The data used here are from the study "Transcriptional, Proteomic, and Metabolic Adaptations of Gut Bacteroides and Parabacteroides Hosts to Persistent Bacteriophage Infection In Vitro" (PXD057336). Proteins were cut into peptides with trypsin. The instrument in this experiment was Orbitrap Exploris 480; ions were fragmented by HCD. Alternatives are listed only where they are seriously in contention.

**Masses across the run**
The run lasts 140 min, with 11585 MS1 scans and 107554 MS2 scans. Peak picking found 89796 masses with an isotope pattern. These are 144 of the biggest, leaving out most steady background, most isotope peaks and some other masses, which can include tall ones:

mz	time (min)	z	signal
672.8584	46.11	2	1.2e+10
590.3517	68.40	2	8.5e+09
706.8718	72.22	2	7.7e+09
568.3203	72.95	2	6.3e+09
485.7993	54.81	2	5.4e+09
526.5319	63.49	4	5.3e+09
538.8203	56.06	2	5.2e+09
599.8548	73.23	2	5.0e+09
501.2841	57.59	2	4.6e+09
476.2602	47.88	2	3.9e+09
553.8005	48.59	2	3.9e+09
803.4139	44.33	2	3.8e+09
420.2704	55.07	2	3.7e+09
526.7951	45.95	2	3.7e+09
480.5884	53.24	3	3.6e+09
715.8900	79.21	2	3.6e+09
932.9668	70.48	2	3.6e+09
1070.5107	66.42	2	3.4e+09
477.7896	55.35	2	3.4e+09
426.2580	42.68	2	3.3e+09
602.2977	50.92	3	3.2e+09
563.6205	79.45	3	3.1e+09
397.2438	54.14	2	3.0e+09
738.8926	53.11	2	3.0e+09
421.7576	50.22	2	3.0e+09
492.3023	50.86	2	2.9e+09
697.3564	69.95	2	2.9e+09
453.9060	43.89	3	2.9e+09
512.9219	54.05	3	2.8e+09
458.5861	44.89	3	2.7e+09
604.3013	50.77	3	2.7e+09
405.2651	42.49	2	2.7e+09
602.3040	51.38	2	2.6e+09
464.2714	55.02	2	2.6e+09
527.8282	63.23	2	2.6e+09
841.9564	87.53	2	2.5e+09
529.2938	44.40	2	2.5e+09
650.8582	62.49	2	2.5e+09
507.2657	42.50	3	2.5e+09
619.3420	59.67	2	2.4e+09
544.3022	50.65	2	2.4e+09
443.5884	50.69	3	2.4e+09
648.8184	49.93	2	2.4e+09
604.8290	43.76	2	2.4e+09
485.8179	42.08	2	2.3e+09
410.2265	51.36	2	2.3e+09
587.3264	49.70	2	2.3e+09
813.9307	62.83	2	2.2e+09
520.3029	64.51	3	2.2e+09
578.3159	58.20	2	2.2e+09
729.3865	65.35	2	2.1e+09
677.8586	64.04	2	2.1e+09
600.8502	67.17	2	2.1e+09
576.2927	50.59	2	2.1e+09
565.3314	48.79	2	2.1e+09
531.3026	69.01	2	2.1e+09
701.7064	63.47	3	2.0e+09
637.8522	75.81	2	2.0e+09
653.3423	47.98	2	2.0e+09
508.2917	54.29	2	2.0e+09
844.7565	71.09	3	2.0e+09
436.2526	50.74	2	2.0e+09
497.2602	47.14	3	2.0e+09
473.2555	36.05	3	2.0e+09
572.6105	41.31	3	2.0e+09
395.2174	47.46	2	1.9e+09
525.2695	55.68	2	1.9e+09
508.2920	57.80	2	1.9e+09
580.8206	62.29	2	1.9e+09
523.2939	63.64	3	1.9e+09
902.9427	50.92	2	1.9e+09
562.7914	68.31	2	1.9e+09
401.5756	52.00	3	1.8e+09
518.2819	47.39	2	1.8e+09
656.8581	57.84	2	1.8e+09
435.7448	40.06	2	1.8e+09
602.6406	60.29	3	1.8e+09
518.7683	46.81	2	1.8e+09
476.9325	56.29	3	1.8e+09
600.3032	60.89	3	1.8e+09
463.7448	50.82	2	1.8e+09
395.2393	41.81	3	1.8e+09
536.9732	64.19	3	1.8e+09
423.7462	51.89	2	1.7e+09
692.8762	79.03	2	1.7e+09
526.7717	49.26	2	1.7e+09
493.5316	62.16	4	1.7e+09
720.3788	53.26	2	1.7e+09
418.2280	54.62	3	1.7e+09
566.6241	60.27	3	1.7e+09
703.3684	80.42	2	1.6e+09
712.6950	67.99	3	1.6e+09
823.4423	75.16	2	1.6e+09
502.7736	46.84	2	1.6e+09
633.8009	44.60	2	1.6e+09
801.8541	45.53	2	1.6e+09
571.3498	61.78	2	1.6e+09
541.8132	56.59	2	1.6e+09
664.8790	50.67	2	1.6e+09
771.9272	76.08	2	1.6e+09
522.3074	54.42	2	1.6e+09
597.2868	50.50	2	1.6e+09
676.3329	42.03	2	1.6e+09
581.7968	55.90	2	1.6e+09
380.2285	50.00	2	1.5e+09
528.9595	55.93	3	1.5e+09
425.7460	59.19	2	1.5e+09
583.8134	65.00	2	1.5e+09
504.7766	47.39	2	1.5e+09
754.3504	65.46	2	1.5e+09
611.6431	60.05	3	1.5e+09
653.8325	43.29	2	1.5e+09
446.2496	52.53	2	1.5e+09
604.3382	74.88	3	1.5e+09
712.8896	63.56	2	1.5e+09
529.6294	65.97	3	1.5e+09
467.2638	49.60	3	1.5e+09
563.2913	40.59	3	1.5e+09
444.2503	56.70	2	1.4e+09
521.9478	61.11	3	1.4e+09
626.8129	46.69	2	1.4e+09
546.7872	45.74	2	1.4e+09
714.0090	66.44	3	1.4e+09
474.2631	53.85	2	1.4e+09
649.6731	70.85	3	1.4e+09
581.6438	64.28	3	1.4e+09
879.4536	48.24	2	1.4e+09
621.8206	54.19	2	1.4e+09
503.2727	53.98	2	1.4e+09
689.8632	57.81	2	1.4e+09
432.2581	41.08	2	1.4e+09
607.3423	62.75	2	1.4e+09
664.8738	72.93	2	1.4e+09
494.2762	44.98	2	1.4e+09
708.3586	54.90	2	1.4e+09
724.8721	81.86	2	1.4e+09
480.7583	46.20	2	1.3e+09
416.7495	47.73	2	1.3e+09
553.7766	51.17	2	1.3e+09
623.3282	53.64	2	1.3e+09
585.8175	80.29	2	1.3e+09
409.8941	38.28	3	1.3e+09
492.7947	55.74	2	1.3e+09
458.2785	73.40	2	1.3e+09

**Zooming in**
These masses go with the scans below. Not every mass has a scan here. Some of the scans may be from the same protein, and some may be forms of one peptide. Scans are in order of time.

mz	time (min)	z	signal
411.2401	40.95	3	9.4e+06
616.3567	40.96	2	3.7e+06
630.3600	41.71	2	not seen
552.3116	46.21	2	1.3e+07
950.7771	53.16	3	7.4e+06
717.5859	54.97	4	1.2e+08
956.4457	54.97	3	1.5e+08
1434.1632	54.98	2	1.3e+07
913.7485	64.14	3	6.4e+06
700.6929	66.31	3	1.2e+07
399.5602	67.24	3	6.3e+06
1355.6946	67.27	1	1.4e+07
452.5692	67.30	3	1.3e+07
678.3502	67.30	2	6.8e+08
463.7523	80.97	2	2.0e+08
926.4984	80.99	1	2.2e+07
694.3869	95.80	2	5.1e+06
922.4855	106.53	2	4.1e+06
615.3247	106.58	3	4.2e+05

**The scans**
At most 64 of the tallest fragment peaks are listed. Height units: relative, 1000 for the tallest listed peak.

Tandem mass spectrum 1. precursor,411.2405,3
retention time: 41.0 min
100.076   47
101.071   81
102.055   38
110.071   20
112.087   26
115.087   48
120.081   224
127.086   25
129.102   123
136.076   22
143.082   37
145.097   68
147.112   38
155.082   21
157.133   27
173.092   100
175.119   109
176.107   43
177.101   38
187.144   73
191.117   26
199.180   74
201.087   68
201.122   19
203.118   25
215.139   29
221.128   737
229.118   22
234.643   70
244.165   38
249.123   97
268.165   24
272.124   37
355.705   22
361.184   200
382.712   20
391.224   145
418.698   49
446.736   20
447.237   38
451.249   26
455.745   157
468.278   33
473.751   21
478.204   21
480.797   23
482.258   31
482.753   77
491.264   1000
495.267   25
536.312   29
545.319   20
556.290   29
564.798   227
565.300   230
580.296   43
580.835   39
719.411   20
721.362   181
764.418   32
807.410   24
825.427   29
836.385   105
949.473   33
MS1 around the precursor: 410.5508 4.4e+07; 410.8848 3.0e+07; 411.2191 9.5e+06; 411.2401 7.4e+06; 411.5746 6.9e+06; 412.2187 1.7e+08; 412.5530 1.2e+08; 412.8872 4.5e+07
Best match: AAELKEIMAKK (90%)
From: transketolase (DWZ32_19470, A0AB37M8F4, Bacteroides intestinalis)
Ion assignments: 129.102 = y1-18; 115.087 = a2; 580.835 = y10^2; 102.055 = imm. E; 147.112 = y1; 272.124 = b3; 143.082 = b2; 536.312 = y9-18^2; 480.797 = y8^2; 545.319 = y9^2; 719.411 = y6
Likely co-fragmented peptide: ATIIDPENHPK/3 at m/z 412.22, with 173.092 = b2; 244.165 = y2; 495.267 = y4; 721.362 = y6; 836.385 = y7; 949.473 = y8

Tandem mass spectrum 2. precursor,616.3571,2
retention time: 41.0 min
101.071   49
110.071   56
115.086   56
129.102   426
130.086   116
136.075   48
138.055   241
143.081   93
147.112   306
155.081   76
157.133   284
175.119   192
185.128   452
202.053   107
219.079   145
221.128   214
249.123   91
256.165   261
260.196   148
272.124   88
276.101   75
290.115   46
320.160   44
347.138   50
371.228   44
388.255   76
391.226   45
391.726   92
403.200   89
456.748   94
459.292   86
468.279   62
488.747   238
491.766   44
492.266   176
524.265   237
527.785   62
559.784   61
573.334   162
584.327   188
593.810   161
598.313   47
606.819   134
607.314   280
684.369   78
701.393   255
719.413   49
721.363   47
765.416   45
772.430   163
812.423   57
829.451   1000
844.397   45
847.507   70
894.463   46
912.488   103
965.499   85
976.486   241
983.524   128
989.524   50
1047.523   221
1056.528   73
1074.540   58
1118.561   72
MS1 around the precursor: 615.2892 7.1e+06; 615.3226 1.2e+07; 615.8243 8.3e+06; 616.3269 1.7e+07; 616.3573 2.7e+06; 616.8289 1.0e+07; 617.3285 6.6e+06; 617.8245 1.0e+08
The same neutral mass as scan 1, at another charge and at about the same time. The peaks in common include that scan's b2, b3, y1 and y6.
Best match: AAELKEIMAKK (90%)
From: transketolase (DWZ32_19470, A0AB37M8F4, Bacteroides intestinalis)
Ion assignments: 129.102 = y1-18; 147.112 = y1; 130.086 = y1-17; 143.081 = b2; 272.124 = b3; 847.507 = y7; 115.086 = a2; 719.413 = y6
Likely co-fragmented peptide: LAAM[Oxidation]GAQNAQLK/2 at m/z 616.33, with 185.128 = b2; 256.165 = b3; 260.196 = y2; 388.255 = y3; 403.200 = b4; 459.292 = y4; 573.334 = y5; 701.393 = y6; 772.430 = y7; 829.451 = y8; 844.397 = b9; 976.486 = y9; 1047.523 = y10; 1118.561 = y11

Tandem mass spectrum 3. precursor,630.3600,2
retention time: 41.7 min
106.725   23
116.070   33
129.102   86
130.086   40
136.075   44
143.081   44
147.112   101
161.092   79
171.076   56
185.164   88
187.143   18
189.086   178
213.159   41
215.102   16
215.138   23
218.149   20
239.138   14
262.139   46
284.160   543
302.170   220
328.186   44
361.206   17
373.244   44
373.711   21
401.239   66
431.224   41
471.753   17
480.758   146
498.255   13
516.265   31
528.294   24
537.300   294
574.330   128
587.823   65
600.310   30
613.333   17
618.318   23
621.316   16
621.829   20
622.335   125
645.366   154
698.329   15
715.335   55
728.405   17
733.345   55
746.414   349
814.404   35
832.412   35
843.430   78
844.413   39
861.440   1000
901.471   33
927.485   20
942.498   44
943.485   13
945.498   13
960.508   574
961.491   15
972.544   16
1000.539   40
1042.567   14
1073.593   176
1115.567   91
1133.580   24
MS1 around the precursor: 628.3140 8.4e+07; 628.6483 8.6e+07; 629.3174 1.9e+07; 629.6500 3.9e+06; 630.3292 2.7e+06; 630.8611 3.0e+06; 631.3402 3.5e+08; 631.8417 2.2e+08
Best match: RAAELKEIMAK (50%)
From: transketolase (DWZ32_19470, A0AB37M8F4, Bacteroides intestinalis), if the peptide is right
Ion assignments: 147.112 = y1; 129.102 = y1-18; 130.086 = y1-17; 218.149 = y2; 1042.567 = b9
Likely co-fragmented peptide: STLVDTAGRVDK/2 at m/z 631.34, with 189.086 = b2; 262.139 = y2; 302.170 = b3; 361.206 = y3; 401.239 = b4; 516.265 = b5; 574.330 = y5; 645.366 = y6; 746.414 = y7; 861.440 = y8; 901.471 = b9; 960.508 = y9; 1000.539 = b10; 1073.593 = y10; 1115.567 = b11

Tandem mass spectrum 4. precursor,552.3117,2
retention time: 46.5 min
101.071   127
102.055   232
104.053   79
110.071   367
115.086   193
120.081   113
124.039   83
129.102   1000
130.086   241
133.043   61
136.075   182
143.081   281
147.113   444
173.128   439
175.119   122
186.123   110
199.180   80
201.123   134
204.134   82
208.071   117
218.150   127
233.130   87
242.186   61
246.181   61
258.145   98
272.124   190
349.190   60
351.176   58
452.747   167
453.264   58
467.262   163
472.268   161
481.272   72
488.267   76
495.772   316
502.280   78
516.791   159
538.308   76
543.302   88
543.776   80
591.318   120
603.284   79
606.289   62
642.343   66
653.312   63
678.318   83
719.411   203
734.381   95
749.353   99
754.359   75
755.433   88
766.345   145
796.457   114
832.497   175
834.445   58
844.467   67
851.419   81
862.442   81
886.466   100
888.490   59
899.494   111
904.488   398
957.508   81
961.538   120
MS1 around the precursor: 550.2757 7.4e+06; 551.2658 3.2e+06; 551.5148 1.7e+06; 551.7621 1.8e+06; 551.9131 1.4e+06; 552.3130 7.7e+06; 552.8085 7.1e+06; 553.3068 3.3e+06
Compared with scan 2, the neutral mass is about 128.09 Da lighter. The peaks in common include scan 2's b2, b3 and y1. Shifted by that mass: that scan's y6 to 591.318 (y5 here), y7 to 719.411 (y6 here).
Best match: AAELKEIMAK (99%)
From: transketolase (DWZ32_19470, A0AB37M8F4, Bacteroides intestinalis)
Ion assignments: 129.102 = y1-18; 147.113 = y1; 143.081 = b2; 130.086 = y1-17; 102.055 = imm. E; 719.411 = y6; 115.086 = a2; 272.124 = b3; 832.497 = y7; 472.268 = y8-18^2; 516.791 = y9^2; 201.123 = y2-17; 218.150 = y2; 961.538 = y8; 591.318 = y5; 886.466 = b8; 755.433 = b7; 543.302 = precursor-18^2; 957.508 = b9; 104.053 = imm. M; 481.272 = y8^2; 642.343 = b6; 349.190 = y3

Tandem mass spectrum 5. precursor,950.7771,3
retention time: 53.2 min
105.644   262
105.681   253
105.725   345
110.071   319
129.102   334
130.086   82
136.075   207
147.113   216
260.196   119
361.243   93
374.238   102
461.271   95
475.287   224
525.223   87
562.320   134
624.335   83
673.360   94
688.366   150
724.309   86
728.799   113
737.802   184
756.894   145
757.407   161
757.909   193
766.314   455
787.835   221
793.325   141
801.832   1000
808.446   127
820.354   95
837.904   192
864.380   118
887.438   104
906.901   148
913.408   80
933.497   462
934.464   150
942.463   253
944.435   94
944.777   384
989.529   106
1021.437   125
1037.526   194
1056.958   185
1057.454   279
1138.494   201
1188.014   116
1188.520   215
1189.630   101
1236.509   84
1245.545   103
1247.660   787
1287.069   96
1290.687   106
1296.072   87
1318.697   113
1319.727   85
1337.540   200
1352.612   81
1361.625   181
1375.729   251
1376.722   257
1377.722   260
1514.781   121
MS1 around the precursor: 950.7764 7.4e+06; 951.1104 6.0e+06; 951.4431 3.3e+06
Best match: KADGSSYEAN[Ammonia-loss]C[Carbamidomethyl]ATHGAPLGGDAYVNTIK (35%)
From: transketolase (DWZ32_19470, A0AB37M8F4, Bacteroides intestinalis), if the peptide is right
Ion assignments: 1247.660 = y12; 944.777 = precursor-18^3; 129.102 = y1-18; 110.071 = imm. H; 1057.454 = b22^2; 1377.722 = y14 2nd isotope; 1376.722 = y14 isotope; 1375.729 = y14; 475.287 = y4; 147.113 = y1; 1188.520 = b24^2; 136.075 = imm. Y; 1037.526 = y10; 1361.625 = y27^2; 688.366 = y14^2; 756.894 = y15^2; 793.325 = b16-18^2; 808.446 = y7; 260.196 = y2; 1188.014 = y23-17^2; 1318.697 = y13; 1245.545 = b25^2; 1287.069 = b26-18^2; 820.354 = b8-18; 361.243 = y3; 1296.072 = b26^2; 1236.509 = b25-18^2; 624.335 = y12^2; 130.086 = y1-17; 1352.612 = b27^2

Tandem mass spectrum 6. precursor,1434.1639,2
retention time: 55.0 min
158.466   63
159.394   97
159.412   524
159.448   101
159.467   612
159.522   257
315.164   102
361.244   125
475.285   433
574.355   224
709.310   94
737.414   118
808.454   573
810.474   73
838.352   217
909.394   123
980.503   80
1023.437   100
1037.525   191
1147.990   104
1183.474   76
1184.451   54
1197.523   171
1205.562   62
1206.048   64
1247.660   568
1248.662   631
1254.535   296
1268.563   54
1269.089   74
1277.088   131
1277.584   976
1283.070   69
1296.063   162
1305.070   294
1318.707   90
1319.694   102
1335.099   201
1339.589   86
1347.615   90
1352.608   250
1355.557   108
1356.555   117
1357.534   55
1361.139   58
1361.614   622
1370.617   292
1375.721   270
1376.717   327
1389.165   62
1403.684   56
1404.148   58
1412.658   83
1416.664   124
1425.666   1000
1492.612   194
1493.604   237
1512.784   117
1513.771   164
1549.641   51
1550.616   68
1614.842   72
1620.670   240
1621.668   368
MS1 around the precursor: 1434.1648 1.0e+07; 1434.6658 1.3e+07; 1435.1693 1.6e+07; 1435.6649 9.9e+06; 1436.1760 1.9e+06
Best match: KADGSSYEANC[Carbamidomethyl]ATHGAPLGGDAYVNTIK (99%)
From: transketolase (DWZ32_19470, A0AB37M8F4, Bacteroides intestinalis)
Ion assignments: 1425.666 = precursor-17^2; 1248.662 = y12 isotope; 1361.614 = y27-17^2; 808.454 = y7; 1247.660 = y12; 475.285 = y4; 1621.668 = b16 isotope; 1376.717 = y14 isotope; 1375.721 = y14; 1352.608 = b27-17^2; 1620.670 = b16; 1493.604 = b14 isotope; 574.355 = y5; 838.352 = b8; 1492.612 = b14; 1037.525 = y10; 1296.063 = b26-17^2; 1277.088 = y25^2; 361.244 = y3; 909.394 = b9; 737.414 = y6; 1512.784 = y15; 1356.555 = b13 isotope; 1355.557 = b13; 315.164 = b3; 1023.437 = b10; 709.310 = b7; 1318.707 = y13; 980.503 = y9; 1183.474 = b11; 1268.563 = y25-17^2; 1549.641 = b15

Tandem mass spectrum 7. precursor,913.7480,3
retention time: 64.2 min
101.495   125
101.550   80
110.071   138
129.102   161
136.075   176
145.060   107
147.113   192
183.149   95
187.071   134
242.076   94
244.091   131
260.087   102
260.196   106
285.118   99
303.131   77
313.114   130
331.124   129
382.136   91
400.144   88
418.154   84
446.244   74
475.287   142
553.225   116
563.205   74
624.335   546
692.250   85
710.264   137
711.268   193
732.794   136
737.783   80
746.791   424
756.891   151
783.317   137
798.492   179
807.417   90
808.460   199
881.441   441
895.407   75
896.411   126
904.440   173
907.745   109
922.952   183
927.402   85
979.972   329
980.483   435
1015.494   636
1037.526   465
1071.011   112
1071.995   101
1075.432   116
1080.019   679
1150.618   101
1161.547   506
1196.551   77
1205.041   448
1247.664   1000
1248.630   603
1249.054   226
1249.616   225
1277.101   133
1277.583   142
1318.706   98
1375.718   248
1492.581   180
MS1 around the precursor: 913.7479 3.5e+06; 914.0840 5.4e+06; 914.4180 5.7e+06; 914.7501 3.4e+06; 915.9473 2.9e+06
Against scan 6, the neutral mass is about 128.09 Da lighter. Recurring here: that scan's y4, y7, y10, y12, y13, y14 and y25^2. Shifted by that mass: that scan's b3 to 187.071 (b2 here), b8 to 710.264 (b7 here), b16 to 1492.581 (b15 here).
Best match: ADGSSYEANC[Carbamidomethyl]ATHGAPLGGDAYVNTIK (99%)
From: transketolase (DWZ32_19470, A0AB37M8F4, Bacteroides intestinalis)
Ion assignments: 1247.664 = y12; 1080.019 = y21^2; 1015.494 = y20^2; 624.335 = y12^2; 1161.547 = y22^2; 1037.526 = y10; 1205.041 = y23^2; 746.791 = b15^2; 979.972 = y19^2; 1375.718 = y14; 808.460 = y7; 711.268 = b14^2; 147.113 = y1; 922.952 = y18^2; 1492.581 = b15; 136.075 = imm. Y; 129.102 = y1-18; 756.891 = y15^2; 475.287 = y4; 110.071 = imm. H; 710.264 = b7; 187.071 = b2; 1277.101 = y25^2; 244.091 = b3; 313.114 = b4-18; 331.124 = b4; 1071.011 = y21-18^2; 907.745 = precursor-18^3; 145.060 = internal GS; 260.196 = y2; 260.087 = internal DGS; 1150.618 = y11; 1318.706 = y13; 242.076 = internal DGS-18; 807.417 = y16^2; 400.144 = b5-18; 692.250 = b7-18; 418.154 = b5; 737.783 = b15-18^2; 1196.551 = y23-17^2; 303.131 = a4; 563.205 = b6-18

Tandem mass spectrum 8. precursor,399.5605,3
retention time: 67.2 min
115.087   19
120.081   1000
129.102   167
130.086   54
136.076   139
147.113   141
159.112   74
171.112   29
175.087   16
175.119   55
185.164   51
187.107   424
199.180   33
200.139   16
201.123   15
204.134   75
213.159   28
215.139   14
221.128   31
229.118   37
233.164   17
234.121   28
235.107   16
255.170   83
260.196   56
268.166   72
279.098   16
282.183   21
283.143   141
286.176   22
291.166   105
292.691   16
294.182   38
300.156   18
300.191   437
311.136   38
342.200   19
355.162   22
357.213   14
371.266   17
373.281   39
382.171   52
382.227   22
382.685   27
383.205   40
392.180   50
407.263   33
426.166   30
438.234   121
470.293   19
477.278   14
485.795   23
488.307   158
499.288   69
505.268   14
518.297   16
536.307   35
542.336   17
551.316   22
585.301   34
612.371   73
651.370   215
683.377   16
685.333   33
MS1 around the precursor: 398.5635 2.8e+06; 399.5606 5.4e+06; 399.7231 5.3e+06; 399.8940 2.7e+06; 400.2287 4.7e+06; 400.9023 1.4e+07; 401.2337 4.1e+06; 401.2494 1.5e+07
Best match: AAKLDLFFSGK (99%)
From: transketolase (DWZ32_19470, A0AB37M8F4, Bacteroides intestinalis)
Ion assignments: 120.081 = imm. F; 187.107 = y2-17; 129.102 = y1-18; 147.113 = y1; 438.234 = y4; 291.166 = y3; 204.134 = y2; 612.371 = b6; 499.288 = b5; 130.086 = y1-17; 229.118 = internal LD; 585.301 = y5; 342.200 = internal LDL; 470.293 = internal KLDL; 115.087 = a2; 200.139 = internal AK; 235.107 = internal FS; 201.123 = internal LD-28; 357.213 = internal KLD

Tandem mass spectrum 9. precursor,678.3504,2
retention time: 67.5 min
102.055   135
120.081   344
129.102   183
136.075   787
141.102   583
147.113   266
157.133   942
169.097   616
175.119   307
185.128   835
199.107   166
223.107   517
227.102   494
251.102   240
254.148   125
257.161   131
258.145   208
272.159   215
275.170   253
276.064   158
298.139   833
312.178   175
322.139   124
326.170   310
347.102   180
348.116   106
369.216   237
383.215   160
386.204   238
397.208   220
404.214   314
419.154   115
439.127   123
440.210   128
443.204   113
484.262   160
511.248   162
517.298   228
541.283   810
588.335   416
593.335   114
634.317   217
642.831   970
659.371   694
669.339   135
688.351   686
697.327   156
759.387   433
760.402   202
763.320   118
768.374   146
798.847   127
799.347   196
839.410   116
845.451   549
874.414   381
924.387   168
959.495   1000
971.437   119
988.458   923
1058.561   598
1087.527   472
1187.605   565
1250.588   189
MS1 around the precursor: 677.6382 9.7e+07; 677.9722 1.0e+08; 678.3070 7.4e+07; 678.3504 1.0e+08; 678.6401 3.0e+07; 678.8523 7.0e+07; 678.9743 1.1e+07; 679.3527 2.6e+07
Best match: APEVNWAAIEQK (99%)
From: transketolase (DWZ32_19470, A0AB37M8F4, Bacteroides intestinalis)
Ion assignments: 959.495 = y8; 642.831 = y11^2; 298.139 = b3; 659.371 = y6; 169.097 = b2; 1058.561 = y9; 141.102 = a2; 1187.605 = y10; 845.451 = y7; 227.102 = internal PE; 588.335 = y5; 404.214 = y3; 326.170 = internal PEV; 147.113 = y1; 275.170 = y2; 386.204 = y3-18; 517.298 = y4; 397.208 = b4; 634.317 = y11-17^2; 258.145 = y2-17; 129.102 = y1-18; 199.107 = internal PE-28; 511.248 = b5; 697.327 = b6; 768.374 = b7; 669.339 = precursor-18^2; 102.055 = imm. E; 257.161 = y2-18; 440.210 = internal PEVN; 839.410 = b8; 443.204 = internal NWAA
Likely co-fragmented peptide: LASYADC[Carbamidomethyl]YVNDAFGTAHR/3 at m/z 677.64, with 175.119 = y1; 185.128 = b2; 272.159 = b3; 312.178 = y2; 383.215 = y3; 484.262 = y4; 541.283 = y5; 688.351 = y6; 759.387 = y7; 874.414 = y8; 988.458 = y9; 1087.527 = y10; 1250.588 = y11

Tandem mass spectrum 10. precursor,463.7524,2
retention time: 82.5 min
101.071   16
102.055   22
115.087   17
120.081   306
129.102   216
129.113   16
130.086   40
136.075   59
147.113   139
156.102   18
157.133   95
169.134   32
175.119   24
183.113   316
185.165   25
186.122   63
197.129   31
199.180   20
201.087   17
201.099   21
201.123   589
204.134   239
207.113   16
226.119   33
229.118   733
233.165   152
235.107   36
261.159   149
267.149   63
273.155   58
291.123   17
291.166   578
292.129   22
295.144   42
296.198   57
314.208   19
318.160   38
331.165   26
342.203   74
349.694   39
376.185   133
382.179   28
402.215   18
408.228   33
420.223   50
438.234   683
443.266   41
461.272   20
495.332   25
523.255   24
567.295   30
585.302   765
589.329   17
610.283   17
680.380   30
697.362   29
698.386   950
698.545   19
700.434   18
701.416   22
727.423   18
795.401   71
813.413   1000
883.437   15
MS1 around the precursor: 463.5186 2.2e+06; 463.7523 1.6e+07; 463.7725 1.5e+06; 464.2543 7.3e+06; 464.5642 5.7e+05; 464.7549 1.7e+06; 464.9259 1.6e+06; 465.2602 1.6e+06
Against scan 8, the neutral mass is about 270.17 Da lighter. The peaks in common include scan 8's y1, y2, y3, y4 and y5. Shifted by that mass: that scan's b5 to 229.118 (b2 here), b6 to 342.203 (b3 here).
Best match: LDLFFSGK (99%)
From: transketolase (DWZ32_19470, A0AB37M8F4, Bacteroides intestinalis)
Ion assignments: 813.413 = y7; 698.386 = y6; 585.302 = y5; 229.118 = b2; 438.234 = y4; 201.123 = a2; 291.166 = y3; 120.081 = imm. F; 204.134 = y2; 129.102 = y1-18; 233.165 = internal LF-28; 261.159 = internal LF; 147.113 = y1; 376.185 = internal DLF; 342.203 = b3; 795.401 = y7-18; 186.122 = y2-18; 267.149 = internal FF-28; 273.155 = y3-18; 420.223 = y4-18; 295.144 = internal FF; 130.086 = y1-17; 349.694 = y6^2; 235.107 = internal FS; 408.228 = internal LFF; 567.295 = y5-18; 680.380 = y6-18; 523.255 = internal DLFF; 292.129 = internal FSG; 314.208 = a3; 207.113 = internal FS-28

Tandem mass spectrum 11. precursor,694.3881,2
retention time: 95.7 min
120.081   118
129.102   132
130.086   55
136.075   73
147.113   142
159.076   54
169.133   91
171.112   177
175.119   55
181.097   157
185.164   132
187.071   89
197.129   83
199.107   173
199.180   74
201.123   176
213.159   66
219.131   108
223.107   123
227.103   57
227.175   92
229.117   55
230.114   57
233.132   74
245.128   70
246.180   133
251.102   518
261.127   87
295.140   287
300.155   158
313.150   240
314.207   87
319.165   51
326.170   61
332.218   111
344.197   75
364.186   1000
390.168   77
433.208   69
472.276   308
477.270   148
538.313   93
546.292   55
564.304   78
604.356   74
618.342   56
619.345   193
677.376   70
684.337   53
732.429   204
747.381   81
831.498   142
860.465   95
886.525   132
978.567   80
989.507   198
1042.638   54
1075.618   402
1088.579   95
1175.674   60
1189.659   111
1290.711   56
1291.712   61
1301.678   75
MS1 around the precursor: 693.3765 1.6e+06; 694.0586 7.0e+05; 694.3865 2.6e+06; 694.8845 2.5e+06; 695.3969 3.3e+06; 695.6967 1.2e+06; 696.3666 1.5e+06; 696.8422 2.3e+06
Best match: PTNPFVIFPEVK (99%)
From: transketolase (DWZ32_19470, A0AB37M8F4, Bacteroides intestinalis)
Ion assignments: 1075.618 = y9; 472.276 = y4; 295.140 = b3-18; 313.150 = b3; 732.429 = y6; 619.345 = y5; 171.112 = a2; 199.107 = b2; 181.097 = b2-18; 147.113 = y1; 831.498 = y7; 246.180 = y2; 129.102 = y1-18; 120.081 = imm. F; 1189.659 = y10; 538.313 = y9^2; 978.567 = y8; 344.197 = internal PFV; 1291.712 = y11 isotope; 326.170 = internal PEV; 1290.711 = y11; 130.086 = y1-17

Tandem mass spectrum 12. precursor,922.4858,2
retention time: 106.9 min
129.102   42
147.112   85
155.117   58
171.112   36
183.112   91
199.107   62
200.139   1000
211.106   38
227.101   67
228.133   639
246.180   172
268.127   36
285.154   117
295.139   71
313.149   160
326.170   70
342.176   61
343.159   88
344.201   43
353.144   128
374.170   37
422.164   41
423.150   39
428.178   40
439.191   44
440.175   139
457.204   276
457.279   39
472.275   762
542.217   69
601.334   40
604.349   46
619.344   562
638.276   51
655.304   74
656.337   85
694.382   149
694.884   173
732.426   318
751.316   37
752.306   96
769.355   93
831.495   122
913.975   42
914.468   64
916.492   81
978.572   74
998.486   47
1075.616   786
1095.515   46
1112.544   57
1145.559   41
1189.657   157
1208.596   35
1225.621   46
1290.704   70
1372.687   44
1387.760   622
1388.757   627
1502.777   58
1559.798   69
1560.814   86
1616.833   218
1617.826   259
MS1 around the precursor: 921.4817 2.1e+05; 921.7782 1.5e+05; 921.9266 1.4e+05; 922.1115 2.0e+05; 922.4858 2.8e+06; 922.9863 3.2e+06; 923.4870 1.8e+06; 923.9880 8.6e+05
Relative to scan 11, the neutral mass is about 456.20 Da heavier. Shared peaks include scan 11's y4, y5, y6, y7, y8, y9, y10 and y11. Shifted by that mass: scan 11's b2 to 655.304 (b7 here).
Best match: NLGGDPTNPFVIFPEVK (99%)
From: transketolase (DWZ32_19470, A0AB37M8F4, Bacteroides intestinalis)
Ion assignments: 200.139 = a2; 1075.616 = y9; 472.275 = y4; 228.133 = b2; 1388.757 = y12 isotope; 1387.760 = y12; 619.344 = y5; 732.426 = y6; 457.204 = b5; 1617.826 = y15 isotope; 1616.833 = y15; 694.884 = y12^2 isotope; 246.180 = y2; 313.149 = internal PTN; 1189.657 = y10; 694.382 = y12^2; 440.175 = b5-17; 831.495 = y7; 285.154 = b3; 343.159 = internal LGGD; 1560.814 = y14 isotope; 656.337 = internal PTNPFV; 147.112 = y1; 978.572 = y8; 655.304 = b7; 295.139 = internal PTN-18; 1290.704 = y11; 326.170 = internal PEV; 1559.798 = y14; 227.101 = internal PE; 199.107 = internal PT; 342.176 = b4; 1502.777 = y13; 638.276 = b7-17; 604.349 = internal PFVIF; 1095.515 = b11-17; 1225.621 = b12; 1372.687 = b13; 439.191 = b5-18; 913.975 = precursor-17^2; 129.102 = y1-18; 428.178 = internal DPTN; 601.334 = y5-18; 457.279 = internal PFVI; 211.106 = b2-17; 374.170 = internal FPE; 171.112 = internal LG; 268.127 = b3-17; 1208.596 = b12-17

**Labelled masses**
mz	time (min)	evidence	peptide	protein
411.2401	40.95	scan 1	AAELKEIMAKK	transketolase (A0AB37M8F4)
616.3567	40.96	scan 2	AAELKEIMAKK	transketolase (A0AB37M8F4)
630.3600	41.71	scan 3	RAAELKEIMAK (uncertain)	transketolase (A0AB37M8F4), if the peptide is right
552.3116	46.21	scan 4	AAELKEIMAK	transketolase (A0AB37M8F4)
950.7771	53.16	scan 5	KADGSSYEAN[Ammonia-loss]C[Carbamidomethyl]ATHGAPLGGDAYVNTIK (only a guess)	transketolase (A0AB37M8F4), if the peptide is right
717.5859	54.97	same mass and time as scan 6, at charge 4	KADGSSYEANC[Carbamidomethyl]ATHGAPLGGDAYVNTIK	transketolase (A0AB37M8F4)
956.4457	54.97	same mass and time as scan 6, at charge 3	KADGSSYEANC[Carbamidomethyl]ATHGAPLGGDAYVNTIK	transketolase (A0AB37M8F4)
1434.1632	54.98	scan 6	KADGSSYEANC[Carbamidomethyl]ATHGAPLGGDAYVNTIK	transketolase (A0AB37M8F4)
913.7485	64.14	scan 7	ADGSSYEANC[Carbamidomethyl]ATHGAPLGGDAYVNTIK	transketolase (A0AB37M8F4)
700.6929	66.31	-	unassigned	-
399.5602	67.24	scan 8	AAKLDLFFSGK	transketolase (A0AB37M8F4)
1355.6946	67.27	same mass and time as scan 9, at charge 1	APEVNWAAIEQK	transketolase (A0AB37M8F4)
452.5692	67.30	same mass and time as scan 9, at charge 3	APEVNWAAIEQK	transketolase (A0AB37M8F4)
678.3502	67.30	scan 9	APEVNWAAIEQK	transketolase (A0AB37M8F4)
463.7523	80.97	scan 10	LDLFFSGK	transketolase (A0AB37M8F4)
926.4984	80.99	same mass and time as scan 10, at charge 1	LDLFFSGK	transketolase (A0AB37M8F4)
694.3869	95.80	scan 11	PTNPFVIFPEVK	transketolase (A0AB37M8F4)
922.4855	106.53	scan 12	NLGGDPTNPFVIFPEVK	transketolase (A0AB37M8F4)
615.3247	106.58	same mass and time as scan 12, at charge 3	NLGGDPTNPFVIFPEVK	transketolase (A0AB37M8F4)

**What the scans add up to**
- Scans 1, 2, 4, 6, 7, 8, 9, 10, 11 and 12: 9 peptides of transketolase (DWZ32_19470, A0AB37M8F4, Bacteroides intestinalis). These scans cover residues 250-294, 301-311 and 326-348 of its 669 residues. Scans 3 and 5 may belong here too.